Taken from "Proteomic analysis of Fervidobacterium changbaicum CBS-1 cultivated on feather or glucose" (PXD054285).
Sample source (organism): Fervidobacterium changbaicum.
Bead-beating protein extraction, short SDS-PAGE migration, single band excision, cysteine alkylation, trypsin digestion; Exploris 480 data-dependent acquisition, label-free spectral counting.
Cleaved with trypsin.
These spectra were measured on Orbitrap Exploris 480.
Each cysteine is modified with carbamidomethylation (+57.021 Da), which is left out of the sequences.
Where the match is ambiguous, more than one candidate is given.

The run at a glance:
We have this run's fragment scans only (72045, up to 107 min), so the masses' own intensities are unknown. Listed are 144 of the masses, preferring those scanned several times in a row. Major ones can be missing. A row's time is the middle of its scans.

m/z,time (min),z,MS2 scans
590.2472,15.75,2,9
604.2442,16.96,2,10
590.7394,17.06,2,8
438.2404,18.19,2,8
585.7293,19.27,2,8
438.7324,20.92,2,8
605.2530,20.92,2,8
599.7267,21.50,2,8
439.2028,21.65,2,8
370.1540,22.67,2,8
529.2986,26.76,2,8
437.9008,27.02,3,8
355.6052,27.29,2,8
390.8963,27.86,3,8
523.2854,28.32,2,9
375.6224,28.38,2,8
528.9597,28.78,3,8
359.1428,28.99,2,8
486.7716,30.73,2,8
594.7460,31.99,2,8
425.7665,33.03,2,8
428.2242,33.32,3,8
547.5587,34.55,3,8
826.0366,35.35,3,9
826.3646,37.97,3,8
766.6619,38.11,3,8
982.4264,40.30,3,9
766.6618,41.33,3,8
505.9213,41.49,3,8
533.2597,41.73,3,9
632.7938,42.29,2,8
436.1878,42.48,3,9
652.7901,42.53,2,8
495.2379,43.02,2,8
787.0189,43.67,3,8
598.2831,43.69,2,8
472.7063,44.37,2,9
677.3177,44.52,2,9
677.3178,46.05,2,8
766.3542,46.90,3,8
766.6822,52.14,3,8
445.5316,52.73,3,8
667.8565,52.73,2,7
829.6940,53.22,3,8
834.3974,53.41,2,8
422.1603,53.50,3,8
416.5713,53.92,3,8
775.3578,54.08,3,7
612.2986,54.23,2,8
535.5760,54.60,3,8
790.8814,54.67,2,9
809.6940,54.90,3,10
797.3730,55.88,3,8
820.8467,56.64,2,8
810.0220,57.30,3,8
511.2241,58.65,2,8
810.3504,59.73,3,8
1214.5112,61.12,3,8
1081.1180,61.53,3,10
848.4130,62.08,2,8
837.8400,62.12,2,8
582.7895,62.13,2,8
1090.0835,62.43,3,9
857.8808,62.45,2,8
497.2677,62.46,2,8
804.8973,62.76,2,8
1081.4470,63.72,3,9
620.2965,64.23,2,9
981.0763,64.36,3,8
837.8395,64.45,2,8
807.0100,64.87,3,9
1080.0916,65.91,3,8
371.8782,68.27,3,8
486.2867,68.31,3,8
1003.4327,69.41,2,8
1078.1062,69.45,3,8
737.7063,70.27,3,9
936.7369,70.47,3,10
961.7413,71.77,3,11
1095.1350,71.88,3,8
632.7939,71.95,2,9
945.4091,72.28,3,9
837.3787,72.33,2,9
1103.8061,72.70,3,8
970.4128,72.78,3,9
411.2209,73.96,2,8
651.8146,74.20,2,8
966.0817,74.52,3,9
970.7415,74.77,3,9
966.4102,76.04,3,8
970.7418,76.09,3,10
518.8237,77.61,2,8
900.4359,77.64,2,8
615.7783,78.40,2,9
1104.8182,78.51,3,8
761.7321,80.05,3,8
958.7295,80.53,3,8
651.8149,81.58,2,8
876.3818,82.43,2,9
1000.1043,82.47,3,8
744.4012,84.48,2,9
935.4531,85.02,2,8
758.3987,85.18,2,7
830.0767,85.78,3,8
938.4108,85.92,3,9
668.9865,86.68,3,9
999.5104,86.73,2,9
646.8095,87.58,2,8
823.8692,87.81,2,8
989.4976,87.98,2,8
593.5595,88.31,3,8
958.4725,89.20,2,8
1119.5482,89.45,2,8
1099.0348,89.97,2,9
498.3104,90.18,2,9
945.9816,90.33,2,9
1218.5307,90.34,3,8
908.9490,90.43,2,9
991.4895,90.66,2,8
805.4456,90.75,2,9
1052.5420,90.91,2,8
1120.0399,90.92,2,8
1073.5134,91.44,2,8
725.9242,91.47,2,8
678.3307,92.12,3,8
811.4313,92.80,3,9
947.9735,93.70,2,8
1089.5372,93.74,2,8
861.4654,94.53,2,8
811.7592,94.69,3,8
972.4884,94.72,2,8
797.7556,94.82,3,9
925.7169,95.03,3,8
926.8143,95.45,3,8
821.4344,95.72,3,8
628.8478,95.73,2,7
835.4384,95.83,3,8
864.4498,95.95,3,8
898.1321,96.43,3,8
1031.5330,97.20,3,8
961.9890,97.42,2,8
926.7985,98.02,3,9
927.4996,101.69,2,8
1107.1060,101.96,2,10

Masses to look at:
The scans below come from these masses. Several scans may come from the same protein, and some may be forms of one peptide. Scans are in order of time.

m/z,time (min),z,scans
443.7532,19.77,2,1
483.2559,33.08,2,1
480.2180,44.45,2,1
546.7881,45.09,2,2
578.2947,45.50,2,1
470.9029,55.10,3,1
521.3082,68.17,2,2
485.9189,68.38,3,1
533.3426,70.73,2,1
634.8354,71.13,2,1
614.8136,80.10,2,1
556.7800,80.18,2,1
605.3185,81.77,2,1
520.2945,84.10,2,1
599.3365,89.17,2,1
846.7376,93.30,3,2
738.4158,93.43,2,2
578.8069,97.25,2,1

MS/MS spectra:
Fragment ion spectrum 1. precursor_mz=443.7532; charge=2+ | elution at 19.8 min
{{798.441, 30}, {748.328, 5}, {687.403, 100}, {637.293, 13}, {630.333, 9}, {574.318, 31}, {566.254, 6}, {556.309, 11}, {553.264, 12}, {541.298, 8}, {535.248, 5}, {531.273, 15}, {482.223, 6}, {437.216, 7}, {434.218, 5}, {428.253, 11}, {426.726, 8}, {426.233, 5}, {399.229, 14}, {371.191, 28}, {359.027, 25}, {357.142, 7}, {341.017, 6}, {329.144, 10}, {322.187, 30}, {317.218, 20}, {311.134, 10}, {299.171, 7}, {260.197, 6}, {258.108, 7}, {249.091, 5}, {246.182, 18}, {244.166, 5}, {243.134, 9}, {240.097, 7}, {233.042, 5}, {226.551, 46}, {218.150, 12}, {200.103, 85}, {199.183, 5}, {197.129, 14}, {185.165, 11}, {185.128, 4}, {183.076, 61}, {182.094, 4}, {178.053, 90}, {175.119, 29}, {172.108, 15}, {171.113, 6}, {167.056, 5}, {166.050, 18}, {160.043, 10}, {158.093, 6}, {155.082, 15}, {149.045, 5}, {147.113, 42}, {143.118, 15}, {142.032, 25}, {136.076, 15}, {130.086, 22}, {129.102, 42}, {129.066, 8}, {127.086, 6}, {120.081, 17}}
Identified fragments: y1 +K = 147.11, y2 +V = 246.18, y3 +A = 317.22, y5 +EQ = 574.32, y6 +L = 687.40, b2 +AQ = 200.10, y1-H2O = 129.10, y1-NH3 = 130.09, y4-NH3 = 428.25, y5-H2O = 556.31, y7-NH3 = 798.44, y7-H2O 2+ = 399.23, b2-H2O = 182.09, b2-NH3 = 183.08, b5-NH3 = 553.26, a2 = 172.11, internal-AV-CO = 143.12, internal-AV = 171.11, internal-EQ-H2O = 240.10, internal-LE = 243.13, internal-EQ = 258.11, internal-QAV = 299.17, internal-EQA-H2O = 311.13, internal-EQA = 329.14, internal-QLE = 371.19
Rank 1: AQLEQAVK
Match confidence: favoured

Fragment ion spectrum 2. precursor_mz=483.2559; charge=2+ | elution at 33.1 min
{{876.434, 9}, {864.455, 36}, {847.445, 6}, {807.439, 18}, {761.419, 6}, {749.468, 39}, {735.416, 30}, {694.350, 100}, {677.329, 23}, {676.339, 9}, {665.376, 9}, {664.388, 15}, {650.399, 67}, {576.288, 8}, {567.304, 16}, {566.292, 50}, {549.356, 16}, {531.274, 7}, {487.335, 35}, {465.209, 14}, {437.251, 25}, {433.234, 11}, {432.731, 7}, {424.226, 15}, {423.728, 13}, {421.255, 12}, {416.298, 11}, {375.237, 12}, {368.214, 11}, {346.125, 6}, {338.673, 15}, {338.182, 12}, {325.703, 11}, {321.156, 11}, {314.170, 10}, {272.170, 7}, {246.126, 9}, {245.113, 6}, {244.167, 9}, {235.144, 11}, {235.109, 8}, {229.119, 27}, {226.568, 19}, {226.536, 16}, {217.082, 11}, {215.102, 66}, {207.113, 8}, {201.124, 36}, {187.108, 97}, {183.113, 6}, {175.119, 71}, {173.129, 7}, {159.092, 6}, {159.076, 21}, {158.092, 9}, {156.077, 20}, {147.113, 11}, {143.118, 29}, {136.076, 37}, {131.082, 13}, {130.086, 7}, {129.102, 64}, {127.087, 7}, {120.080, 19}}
Identified fragments: y1 +R = 175.12, y2 +Y = 338.18, y3 +V = 437.25, y4 +E = 566.29, y5 +Q = 694.35, y6 +I = 807.44, y7 +G = 864.46, y7 2+ = 432.73, b2 +TG = 159.08, y1-NH3 = 158.09, y2-NH3 = 321.16, y5-H2O = 676.34, y5-NH3 = 677.33, y5-H2O 2+ = 338.67, y7-H2O 2+ = 423.73, a2 = 131.08, a3 = 244.17, Imm-Y = 136.08
Rank 1: TGIQEVYR
Match confidence: secure

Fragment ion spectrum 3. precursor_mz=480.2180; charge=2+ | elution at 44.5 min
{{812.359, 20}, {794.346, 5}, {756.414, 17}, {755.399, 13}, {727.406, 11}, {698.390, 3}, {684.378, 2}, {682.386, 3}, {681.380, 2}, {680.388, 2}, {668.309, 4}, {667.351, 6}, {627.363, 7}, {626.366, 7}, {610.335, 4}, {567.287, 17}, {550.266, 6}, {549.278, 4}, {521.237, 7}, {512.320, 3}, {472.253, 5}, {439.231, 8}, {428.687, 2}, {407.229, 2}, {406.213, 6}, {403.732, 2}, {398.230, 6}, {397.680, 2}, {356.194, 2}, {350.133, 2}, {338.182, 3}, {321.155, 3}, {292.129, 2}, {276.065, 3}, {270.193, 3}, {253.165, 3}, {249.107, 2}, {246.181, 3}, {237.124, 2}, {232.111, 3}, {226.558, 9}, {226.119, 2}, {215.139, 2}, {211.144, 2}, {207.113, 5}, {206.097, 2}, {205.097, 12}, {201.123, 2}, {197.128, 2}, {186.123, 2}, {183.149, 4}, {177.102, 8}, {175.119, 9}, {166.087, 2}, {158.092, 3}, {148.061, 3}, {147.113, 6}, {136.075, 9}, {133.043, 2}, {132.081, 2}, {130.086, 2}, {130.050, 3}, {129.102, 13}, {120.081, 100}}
Identified fragments: y1 +K = 147.11, y2 +V = 246.18, y3 +C = 406.21, y4 +D = 521.24, y5 +F = 668.31, y7 +GS = 812.36, b2 +FG = 205.10, b3 +S = 292.13, y1-H2O = 129.10, y1-NH3 = 130.09, y7-H2O = 794.35, y7-H2O 2+ = 397.68, a2 = 177.10, internal-DC = 276.07, internal-SFD = 350.13, Imm-F = 120.08, Imm-C(cam) = 133.04
Rank 1: FGSFDCVK
Match confidence: secure

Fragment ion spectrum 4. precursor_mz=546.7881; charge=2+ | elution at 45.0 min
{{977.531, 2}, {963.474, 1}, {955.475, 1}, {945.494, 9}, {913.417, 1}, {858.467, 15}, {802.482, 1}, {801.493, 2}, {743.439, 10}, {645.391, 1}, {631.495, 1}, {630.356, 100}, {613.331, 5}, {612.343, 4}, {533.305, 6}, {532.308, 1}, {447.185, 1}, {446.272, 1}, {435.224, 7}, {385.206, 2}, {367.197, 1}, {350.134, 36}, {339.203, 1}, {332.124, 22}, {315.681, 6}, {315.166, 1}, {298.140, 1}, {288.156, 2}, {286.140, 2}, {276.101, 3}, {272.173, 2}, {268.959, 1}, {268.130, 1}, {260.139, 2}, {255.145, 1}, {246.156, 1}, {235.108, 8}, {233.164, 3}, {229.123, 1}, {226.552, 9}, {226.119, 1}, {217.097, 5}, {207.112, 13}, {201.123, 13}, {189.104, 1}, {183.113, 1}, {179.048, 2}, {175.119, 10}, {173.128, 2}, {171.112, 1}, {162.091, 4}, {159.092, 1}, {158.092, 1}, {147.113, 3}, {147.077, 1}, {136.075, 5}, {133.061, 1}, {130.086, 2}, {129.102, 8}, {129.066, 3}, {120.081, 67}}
Identified fragments: y1 +R = 175.12, y2 +A = 246.16, y4 +TV = 446.27, y5 +S = 533.31, y6 +P = 630.36, y6 2+ = 315.68, y7 +I = 743.44, y8 +D = 858.47, y9 +S = 945.49, b2 +FS = 235.11, b3 +D = 350.13, y1-NH3 = 158.09, y6-H2O = 612.34, y6-NH3 = 613.33, b2-H2O = 217.10, b3-H2O = 332.12, a2 = 207.11, internal-VA = 171.11, internal-TV-CO = 173.13, internal-TV-H2O = 183.11, internal-TV = 201.12, internal-PST-H2O = 268.13, internal-PST = 286.14, internal-STV = 288.16, internal-PSTV = 385.21, Imm-F = 120.08
Rank 1: FSDIPSTVAR
Match confidence: secure

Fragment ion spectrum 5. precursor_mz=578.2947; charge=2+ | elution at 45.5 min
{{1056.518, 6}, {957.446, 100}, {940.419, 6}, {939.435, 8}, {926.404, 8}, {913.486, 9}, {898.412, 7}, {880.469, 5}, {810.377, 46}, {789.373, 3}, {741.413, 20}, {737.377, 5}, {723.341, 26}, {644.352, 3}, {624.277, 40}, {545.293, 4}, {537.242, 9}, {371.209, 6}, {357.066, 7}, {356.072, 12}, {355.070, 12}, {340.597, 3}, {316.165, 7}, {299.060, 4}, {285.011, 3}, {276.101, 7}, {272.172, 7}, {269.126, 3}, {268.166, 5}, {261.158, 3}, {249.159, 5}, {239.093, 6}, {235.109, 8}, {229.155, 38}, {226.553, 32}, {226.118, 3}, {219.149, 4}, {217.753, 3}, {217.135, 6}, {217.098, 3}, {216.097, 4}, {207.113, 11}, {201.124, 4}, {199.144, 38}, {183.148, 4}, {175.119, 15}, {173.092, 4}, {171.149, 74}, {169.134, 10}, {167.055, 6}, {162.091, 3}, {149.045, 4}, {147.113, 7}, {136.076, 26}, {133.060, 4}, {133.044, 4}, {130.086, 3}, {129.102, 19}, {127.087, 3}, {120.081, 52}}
Identified fragments: y1 +R = 175.12, y4 +CTT = 537.24, y5 +S = 624.28, y6 +V = 723.34, y7 +S = 810.38, y8 +F = 957.45, y9 +V = 1056.52, b2 +VV = 199.14, y8-H2O = 939.44, y8-NH3 = 940.42, a2 = 171.15, internal-FS-CO = 207.11, internal-FS-H2O = 217.10, internal-FS = 235.11, Imm-F = 120.08, Imm-C(cam) = 133.04
Rank 1: VVFSVSCTTR
Match confidence: secure

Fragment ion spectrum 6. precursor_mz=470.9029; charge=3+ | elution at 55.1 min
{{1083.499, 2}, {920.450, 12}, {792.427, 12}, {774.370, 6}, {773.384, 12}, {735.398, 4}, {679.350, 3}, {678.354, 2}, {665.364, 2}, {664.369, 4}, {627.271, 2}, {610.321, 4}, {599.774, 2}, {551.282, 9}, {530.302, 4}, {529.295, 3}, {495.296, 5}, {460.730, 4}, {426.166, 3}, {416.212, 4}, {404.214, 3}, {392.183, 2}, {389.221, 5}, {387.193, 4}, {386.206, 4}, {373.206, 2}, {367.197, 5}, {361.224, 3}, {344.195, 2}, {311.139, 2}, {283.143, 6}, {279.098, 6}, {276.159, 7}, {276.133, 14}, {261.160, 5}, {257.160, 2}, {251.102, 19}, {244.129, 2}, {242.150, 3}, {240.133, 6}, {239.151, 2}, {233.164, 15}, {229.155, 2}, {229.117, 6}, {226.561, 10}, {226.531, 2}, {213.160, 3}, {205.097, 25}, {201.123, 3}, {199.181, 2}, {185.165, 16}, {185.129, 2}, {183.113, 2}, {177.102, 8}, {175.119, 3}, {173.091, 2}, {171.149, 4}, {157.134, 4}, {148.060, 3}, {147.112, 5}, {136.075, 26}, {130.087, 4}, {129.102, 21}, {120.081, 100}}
Identified fragments: y1 +K = 147.11, y3 +GY = 367.20, y4 +K = 495.30, y5 +D = 610.32, y6 +Y = 773.38, y6 2+ = 387.19, y7 +F = 920.45, y7 2+ = 460.73, y8 +Y = 1083.50, y9 2+ +D = 599.77, b2 +VL = 213.16, y1-H2O = 129.10, y1-NH3 = 130.09, a2 = 185.17, internal-LD-CO = 201.12, internal-LD = 229.12, internal-DK = 244.13, internal-DY-CO = 251.10, internal-DY = 279.10, internal-YF-CO = 283.14, internal-YF = 311.14, internal-LDY = 392.18, internal-DYF = 426.17, Imm-F = 120.08, Imm-Y = 136.08
Rank 1: VLDYFYDKGYK
Match confidence: secure
Another precursor seems to contribute: FGALFQKE, 2+, precursor 470.25. Ions: y1 = 148.06, b2 = 205.10, b3 = 276.13, b4 = 389.22, y3 = 404.21, y4 = 551.28, y5 = 664.37, y6 = 735.40, y7 = 792.43

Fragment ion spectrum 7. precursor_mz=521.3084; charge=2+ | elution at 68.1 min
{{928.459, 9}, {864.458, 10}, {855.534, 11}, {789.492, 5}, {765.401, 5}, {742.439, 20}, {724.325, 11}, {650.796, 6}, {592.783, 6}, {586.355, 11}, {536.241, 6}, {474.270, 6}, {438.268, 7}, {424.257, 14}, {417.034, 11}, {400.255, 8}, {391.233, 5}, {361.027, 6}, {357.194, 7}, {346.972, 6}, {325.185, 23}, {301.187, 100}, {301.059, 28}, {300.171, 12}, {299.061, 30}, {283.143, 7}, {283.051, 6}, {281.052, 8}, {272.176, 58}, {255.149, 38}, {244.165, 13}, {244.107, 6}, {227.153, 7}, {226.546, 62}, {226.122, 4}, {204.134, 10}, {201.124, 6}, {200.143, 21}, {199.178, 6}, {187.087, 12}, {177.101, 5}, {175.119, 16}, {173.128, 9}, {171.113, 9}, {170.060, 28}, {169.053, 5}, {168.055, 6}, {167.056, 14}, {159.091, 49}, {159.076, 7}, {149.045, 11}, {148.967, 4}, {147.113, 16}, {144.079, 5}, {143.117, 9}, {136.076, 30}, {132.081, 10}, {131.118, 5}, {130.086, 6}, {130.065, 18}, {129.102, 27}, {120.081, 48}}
Identified fragments: y1 +K = 147.11, y2 +G = 204.13, y3 +P = 301.19, y4 +V = 400.26, y6 +VS = 586.36, y8 +GV = 742.44, y9 +L = 855.53, b2 +WL = 300.17, b3 +G = 357.19, y1-H2O = 129.10, y1-NH3 = 130.09, a2 = 272.18, Imm-W = 159.09
Rank 1: WLGVVSVPGK
Match confidence: secure

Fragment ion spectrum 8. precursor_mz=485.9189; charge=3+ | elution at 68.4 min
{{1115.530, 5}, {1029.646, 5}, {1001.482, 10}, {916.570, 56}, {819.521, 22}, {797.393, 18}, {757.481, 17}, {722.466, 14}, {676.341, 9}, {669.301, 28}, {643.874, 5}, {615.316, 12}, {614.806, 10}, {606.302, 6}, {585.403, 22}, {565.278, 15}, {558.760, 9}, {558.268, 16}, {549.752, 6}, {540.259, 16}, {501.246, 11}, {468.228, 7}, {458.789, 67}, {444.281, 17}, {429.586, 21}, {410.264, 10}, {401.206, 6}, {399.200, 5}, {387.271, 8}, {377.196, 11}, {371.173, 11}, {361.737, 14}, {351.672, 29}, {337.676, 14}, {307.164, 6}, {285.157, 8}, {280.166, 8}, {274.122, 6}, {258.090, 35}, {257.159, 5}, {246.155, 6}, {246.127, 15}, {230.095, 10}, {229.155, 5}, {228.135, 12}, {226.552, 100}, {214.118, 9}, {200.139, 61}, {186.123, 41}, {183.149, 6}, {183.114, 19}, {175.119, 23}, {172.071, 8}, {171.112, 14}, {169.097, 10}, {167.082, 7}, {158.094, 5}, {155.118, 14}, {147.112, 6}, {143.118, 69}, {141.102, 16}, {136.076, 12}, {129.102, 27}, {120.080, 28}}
Identified fragments: y1 +R = 175.12, y2 +A = 246.16, y3 +M = 377.20, y4 +Y = 540.26, y5 +E = 669.30, y6 +K = 797.39, y6 2+ = 399.20, y8 +GF = 1001.48, y8 2+ = 501.25, y9 +N = 1115.53, y9 2+ = 558.27, y10 2+ +L = 614.81, b2 +NI = 228.14, y1-NH3 = 158.09, y9-NH3 2+ = 549.75, y10-NH3 2+ = 606.30, a2 = 200.14, internal-LNG = 285.16, Imm-F = 120.08, Imm-Y = 136.08
Rank 1: NILNGFKEYMAR
Match confidence: secure

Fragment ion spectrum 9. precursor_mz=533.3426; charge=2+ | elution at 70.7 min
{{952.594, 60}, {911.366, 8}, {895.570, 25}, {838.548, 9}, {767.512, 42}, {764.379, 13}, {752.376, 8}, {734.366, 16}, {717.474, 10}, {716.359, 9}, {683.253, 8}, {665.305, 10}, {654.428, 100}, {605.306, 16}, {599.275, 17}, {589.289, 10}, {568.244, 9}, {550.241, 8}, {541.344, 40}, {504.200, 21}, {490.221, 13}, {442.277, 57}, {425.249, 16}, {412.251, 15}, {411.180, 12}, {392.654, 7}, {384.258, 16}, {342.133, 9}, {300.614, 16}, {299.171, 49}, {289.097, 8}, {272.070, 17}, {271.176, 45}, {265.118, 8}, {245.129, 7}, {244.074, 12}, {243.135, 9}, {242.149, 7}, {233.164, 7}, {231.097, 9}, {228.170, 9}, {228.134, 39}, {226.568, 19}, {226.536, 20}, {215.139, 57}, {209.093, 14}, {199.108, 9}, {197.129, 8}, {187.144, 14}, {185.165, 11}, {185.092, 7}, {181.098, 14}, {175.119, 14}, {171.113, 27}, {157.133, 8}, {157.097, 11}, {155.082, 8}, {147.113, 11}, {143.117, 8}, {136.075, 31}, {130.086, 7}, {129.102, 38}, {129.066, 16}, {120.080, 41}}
Identified fragments: y1 +R = 175.12, y4 +PGI = 442.28, y5 +V = 541.34, y5 2+ = 271.18, y6 +L = 654.43, y7 +I = 767.51, y7 2+ = 384.26, y8 +A = 838.55, y9 +G = 895.57, y10 +G = 952.59, b2 +IG = 171.11, b3 +G = 228.13, b4 +A = 299.17, b5 +I = 412.25, y4-NH3 = 425.25, a2 = 143.12, internal-GA = 129.07, internal-PG = 155.08, internal-VP = 197.13, internal-GAI = 242.15
Rank 1: IGGAILVPGIR
Match confidence: secure

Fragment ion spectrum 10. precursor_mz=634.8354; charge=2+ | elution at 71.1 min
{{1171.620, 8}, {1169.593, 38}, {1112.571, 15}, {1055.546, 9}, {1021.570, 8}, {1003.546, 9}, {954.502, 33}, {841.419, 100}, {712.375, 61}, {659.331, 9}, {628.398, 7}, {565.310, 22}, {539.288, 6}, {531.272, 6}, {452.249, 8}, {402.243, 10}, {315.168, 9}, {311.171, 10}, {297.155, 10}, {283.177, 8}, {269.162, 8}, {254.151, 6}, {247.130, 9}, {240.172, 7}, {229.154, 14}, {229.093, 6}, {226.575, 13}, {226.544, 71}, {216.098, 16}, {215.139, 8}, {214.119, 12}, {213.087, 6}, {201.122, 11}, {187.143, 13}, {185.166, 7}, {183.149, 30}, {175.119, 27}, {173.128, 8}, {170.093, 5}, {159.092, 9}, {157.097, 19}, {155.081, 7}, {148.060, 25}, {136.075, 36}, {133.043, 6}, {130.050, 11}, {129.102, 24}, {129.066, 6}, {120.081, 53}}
Identified fragments: y1 +R = 175.12, y3 +NL = 402.24, y4 +Y = 565.31, y5 +F = 712.38, y6 +E = 841.42, y7 +L = 954.50, y8 +T = 1055.55, y9 +G = 1112.57, y10 +G = 1169.59, b2 +VG = 157.10, b3 +G = 214.12, b4 +T = 315.17, b4-H2O = 297.16, b6-H2O = 539.29, a2 = 129.10, internal-TL-CO = 187.14, internal-TL = 215.14, internal-GGT = 216.10, Imm-F = 120.08, Imm-Y = 136.08
Rank 1: VGGTLEFYNLR
Match confidence: secure

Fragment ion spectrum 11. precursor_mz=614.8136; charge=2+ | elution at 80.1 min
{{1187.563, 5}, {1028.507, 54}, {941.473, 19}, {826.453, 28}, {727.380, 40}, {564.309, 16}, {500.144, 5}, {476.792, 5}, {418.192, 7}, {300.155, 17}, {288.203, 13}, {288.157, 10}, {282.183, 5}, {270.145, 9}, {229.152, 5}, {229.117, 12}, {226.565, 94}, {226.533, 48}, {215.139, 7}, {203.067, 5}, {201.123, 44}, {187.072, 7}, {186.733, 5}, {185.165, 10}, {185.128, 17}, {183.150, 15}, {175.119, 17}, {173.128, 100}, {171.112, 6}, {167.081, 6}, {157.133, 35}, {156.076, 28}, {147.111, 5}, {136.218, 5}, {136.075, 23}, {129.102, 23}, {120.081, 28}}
Identified fragments: y1 +R = 175.12, y2 +L = 288.20, y4 +FE = 564.31, y5 +Y = 727.38, y6 +V = 826.45, y7 +D = 941.47, y8 +S = 1028.51, b2 +SL = 201.12, b3 +S = 288.16, b3-H2O = 270.15, a2 = 173.13, internal-SD = 203.07, Imm-F = 120.08, Imm-Y = 136.08
Rank 1: SLSDVYFELR
Match confidence: secure

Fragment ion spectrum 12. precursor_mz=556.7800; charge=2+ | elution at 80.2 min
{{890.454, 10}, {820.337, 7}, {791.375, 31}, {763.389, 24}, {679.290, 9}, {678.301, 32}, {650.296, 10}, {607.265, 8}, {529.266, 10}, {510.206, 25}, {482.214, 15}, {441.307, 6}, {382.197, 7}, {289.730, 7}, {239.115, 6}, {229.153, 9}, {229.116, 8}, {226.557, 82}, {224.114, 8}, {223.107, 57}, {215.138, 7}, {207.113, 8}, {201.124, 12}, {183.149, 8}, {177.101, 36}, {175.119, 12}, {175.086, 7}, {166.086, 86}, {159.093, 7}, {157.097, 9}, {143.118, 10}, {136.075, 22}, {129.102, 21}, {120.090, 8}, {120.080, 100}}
Identified fragments: y1 +F = 166.09, y2 +G = 223.11, b4 = 510.21, b5 +P = 607.27, b6 +A = 678.30, b7 +I = 791.38, b8 +V = 890.45, a4 = 482.21, a7 = 763.39, internal-VG-CO = 129.10, internal-VG = 157.10, Imm-F = 120.08, Imm-W = 159.09
Rank 1: AWDHPAIVGF
Match confidence: secure

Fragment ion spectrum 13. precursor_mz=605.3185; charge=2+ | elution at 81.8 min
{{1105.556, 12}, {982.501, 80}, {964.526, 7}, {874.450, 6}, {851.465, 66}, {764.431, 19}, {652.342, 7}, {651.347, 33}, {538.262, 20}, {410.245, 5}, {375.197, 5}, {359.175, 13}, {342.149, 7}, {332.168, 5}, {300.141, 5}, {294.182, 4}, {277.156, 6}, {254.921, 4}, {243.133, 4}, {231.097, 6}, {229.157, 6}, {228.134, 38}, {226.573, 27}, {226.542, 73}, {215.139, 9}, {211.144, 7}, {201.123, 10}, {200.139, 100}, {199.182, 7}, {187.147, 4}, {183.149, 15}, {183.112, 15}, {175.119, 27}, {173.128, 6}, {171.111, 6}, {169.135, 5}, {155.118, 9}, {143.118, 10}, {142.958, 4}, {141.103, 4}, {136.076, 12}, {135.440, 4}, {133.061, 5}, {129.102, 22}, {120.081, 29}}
Identified fragments: y1 +R = 175.12, y3 +AE = 375.20, y4 +Y = 538.26, y5 +I = 651.35, y6 +I = 764.43, y7 +S = 851.47, y8 +M = 982.50, b2 +NL = 228.13, b3 +M = 359.18, b3-NH3 = 342.15, a2 = 200.14, internal-SI-CO = 173.13, internal-SI-H2O = 183.11, internal-SI = 201.12, internal-IY = 277.16, Imm-Y = 136.08
Rank 1: NLMSIIYAER
Match confidence: secure

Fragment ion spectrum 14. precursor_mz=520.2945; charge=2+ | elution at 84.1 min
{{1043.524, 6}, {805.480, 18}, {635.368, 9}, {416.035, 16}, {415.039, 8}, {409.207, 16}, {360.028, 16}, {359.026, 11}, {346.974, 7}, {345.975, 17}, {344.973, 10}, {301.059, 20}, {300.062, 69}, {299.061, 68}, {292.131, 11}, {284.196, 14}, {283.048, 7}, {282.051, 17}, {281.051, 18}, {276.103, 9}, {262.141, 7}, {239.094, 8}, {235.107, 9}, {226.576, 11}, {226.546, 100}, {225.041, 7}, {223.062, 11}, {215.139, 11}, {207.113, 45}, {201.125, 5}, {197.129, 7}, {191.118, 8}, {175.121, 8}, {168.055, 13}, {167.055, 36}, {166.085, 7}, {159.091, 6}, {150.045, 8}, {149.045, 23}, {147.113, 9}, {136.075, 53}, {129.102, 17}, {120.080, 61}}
Identified fragments: y1 +K = 147.11, y2 +D = 262.14, y3 +F = 409.21, y5 +LI = 635.37, y7 +GL = 805.48, b2 +AY = 235.11, b3 +G = 292.13, y1-H2O = 129.10, a2 = 207.11, internal-GLL = 284.20, Imm-F = 120.08, Imm-Y = 136.08
Rank 1: AYGLLIFDK
Match confidence: probable

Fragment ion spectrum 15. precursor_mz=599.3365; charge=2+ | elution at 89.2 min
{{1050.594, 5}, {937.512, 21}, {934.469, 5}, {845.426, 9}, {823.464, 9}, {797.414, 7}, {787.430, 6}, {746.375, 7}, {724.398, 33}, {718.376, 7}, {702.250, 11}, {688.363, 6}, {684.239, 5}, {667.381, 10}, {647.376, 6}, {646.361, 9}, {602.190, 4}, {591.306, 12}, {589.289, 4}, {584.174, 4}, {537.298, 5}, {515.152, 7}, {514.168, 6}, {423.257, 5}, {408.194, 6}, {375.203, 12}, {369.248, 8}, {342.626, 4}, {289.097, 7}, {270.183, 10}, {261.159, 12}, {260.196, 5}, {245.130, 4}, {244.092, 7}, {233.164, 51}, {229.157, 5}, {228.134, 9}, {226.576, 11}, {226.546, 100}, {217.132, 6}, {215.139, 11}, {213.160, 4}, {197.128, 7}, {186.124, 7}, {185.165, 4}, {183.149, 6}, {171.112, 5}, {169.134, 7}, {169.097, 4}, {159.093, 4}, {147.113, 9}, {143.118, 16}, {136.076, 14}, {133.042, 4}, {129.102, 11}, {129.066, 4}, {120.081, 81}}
Identified fragments: y1 +K = 147.11, y2 +L = 260.20, y3 +Y = 423.26, y5 +PF = 667.38, y6 +G = 724.40, y7 +V = 823.46, y8 +N = 937.51, y9 +L = 1050.59, b2 +FL = 261.16, b3 +N = 375.20, y1-H2O = 129.10, a2 = 233.16, internal-PF-CO = 217.13, internal-LN = 228.13, internal-PF = 245.13, Imm-F = 120.08, Imm-Y = 136.08
Rank 1: FLNVGPFYLK
Match confidence: secure

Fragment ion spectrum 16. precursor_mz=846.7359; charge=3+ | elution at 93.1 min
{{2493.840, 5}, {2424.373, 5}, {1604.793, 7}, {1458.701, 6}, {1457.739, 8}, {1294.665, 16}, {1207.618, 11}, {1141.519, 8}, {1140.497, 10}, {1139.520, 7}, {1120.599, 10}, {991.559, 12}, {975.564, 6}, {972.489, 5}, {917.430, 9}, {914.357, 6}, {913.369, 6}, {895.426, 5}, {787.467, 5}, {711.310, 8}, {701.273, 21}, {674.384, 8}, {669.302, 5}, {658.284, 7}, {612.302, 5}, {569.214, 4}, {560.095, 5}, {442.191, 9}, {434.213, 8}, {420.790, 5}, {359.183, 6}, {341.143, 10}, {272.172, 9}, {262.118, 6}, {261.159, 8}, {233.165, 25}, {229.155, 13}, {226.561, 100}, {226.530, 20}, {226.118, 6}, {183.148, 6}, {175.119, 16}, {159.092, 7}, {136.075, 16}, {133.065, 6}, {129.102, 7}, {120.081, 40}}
Identified fragments: y1 +R = 175.12, y5 = 674.38, y6 +I = 787.47, y8 +GF = 991.56, y9 +E = 1120.60, y10 +S = 1207.62, y11 +S = 1294.67, y12 +Y = 1457.74, y13 +F = 1604.79, y15 2+ +ND = 917.43, y19 2+ = 1139.52, b2 +IF = 261.16, a2 = 233.17, Imm-F = 120.08, Imm-Y = 136.08, Imm-W = 159.09
Rank 1: IFNGSWNDFYSSEGFIEEIKR
Match confidence: secure

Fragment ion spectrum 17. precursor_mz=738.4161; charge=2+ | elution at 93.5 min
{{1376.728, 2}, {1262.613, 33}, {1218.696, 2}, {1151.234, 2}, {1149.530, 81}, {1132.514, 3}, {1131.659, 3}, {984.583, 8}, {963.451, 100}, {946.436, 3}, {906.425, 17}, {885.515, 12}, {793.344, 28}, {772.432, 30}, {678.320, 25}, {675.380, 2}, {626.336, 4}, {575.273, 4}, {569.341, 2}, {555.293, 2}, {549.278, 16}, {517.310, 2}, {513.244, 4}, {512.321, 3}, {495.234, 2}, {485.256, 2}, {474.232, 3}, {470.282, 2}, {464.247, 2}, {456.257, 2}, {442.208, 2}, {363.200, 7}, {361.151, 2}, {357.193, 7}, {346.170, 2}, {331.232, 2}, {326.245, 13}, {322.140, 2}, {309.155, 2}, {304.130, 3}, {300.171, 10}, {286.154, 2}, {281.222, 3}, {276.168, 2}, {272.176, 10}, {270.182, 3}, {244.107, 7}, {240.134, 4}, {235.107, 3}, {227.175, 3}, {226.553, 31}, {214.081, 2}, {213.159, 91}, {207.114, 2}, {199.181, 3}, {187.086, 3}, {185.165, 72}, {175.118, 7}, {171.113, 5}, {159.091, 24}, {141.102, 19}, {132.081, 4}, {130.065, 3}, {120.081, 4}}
Identified fragments: y3 +ALK = 331.23, y4 +W = 517.31, y6 +GT = 675.38, y7 +P = 772.43, y8 +L = 885.52, y9 +V = 984.58, y10 +F = 1131.66, b2 +LG = 171.11, b3-H2O = 240.13, b5-H2O = 474.23, Imm-F = 120.08, Imm-W = 159.09
Rank 1: LGSSFVLPGTWALK
Match confidence: probable
Another precursor seems to contribute: VIIWGIDEWSTR, 2+, precursor 737.89. Ions: y1 = 175.12, b2 = 213.16, y2 = 276.17, b3 = 326.25, y3 = 363.20, b4 = 512.32, y4 = 549.28, b5 = 569.34, y5 = 678.32, y6 = 793.34, y7 = 906.43, y8 = 963.45, y9 = 1149.53, y10 = 1262.61

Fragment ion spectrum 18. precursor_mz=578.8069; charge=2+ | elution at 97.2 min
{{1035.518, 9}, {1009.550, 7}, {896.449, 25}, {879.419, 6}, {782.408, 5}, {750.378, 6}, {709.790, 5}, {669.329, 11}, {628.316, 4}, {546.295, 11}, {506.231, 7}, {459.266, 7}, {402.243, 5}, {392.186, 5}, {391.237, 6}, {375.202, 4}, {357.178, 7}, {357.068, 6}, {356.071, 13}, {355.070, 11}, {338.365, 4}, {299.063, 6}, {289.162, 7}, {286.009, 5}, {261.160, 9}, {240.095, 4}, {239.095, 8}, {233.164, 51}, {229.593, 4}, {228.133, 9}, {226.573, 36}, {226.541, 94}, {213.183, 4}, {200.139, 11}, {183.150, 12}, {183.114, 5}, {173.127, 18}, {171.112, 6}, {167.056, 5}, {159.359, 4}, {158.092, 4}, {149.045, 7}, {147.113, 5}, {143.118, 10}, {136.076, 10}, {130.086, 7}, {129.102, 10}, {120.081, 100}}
Identified fragments: y1 +K = 147.11, y3 +ML = 391.24, y5 +YD = 669.33, y6 +L = 782.41, y7 +N = 896.45, y8 +L = 1009.55, b2 +FL = 261.16, b3 +N = 375.20, y1-H2O = 129.10, y1-NH3 = 130.09, b7-H2O = 879.42, a2 = 233.16, Imm-F = 120.08, Imm-Y = 136.08
Rank 1: FLNLYDMLK
Match confidence: uncertain
Also possible: FLNLYDMIK - uncertain
The I/L forms fit the peaks equally well.

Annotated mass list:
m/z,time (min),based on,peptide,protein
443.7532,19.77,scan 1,AQLEQAVK (uncertain),"DUF1957 domain-containing protein (A0ABX5QRF0), if the peptide is right"
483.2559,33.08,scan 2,TGIQEVYR,Uncharacterized protein (A0ABX5QRC8)
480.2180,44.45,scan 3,FGSFDCVK,pyrF
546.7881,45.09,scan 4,FSDIPSTVAR,pyrF
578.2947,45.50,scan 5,VVFSVSCTTR,gmk
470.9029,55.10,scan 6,VLDYFYDKGYK,pyrF
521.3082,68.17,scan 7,WLGVVSVPGK,Uncharacterized protein (A0ABX5QRC8)
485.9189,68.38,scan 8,NILNGFKEYMAR,DUF1957 domain-containing protein (A0ABX5QRF0)
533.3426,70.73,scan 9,IGGAILVPGIR,pyrF
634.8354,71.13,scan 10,VGGTLEFYNLR,TadE-like protein (A0ABX5QPQ2)
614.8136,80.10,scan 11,SLSDVYFELR,TadE-like protein (A0ABX5QPQ2)
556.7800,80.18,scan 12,AWDHPAIVGF,pyrF
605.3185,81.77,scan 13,NLMSIIYAER,gmk
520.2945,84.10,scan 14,AYGLLIFDK,Uncharacterized protein (A0ABX5QRC8)
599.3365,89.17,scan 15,FLNVGPFYLK,TadE-like protein (A0ABX5QPQ2)
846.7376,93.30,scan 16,IFNGSWNDFYSSEGFIEEIKR,Uncharacterized protein (A0ABX5QRC8)
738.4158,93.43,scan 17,LGSSFVLPGTWALK,pyrF
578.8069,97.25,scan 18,FLNLYDMLK (I or L uncertain),DUF1957 domain-containing protein (A0ABX5QRF0)

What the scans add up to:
- Scans 2, 7, 14 and 16: 4 peptides of Uncharacterized protein (CBS1_04080, A0ABX5QRC8). These scans cover residues 210-219, 223-230, 482-502 and 723-731 of its 808 residues.
- Scans 3, 4, 6, 9, 12 and 17: 6 peptides of Orotidine 5'-phosphate decarboxylase (pyrF, A0ABX5QQ86). These scans cover residues 37-44, 56-66, 73-82, 86-95, 143-156 and 161-171 of its 222 residues.
- Scans 5 and 13: 2 peptides of Guanylate kinase (gmk, A0ABX5QST0). These scans cover residues 44-53 and 189-198 of its 218 residues.
- Scans 8 and 18: 2 peptides of DUF1957 domain-containing protein (CBS1_03530, A0ABX5QRF0). These scans cover residues 129-140 and 495-503 of its 533 residues. Scan 1 may belong here too.
- Scans 10, 11 and 15: 3 peptides of TadE-like protein (CBS1_00320, A0ABX5QPQ2). These scans cover residues 49-58, 65-74 and 97-107 of its 125 residues.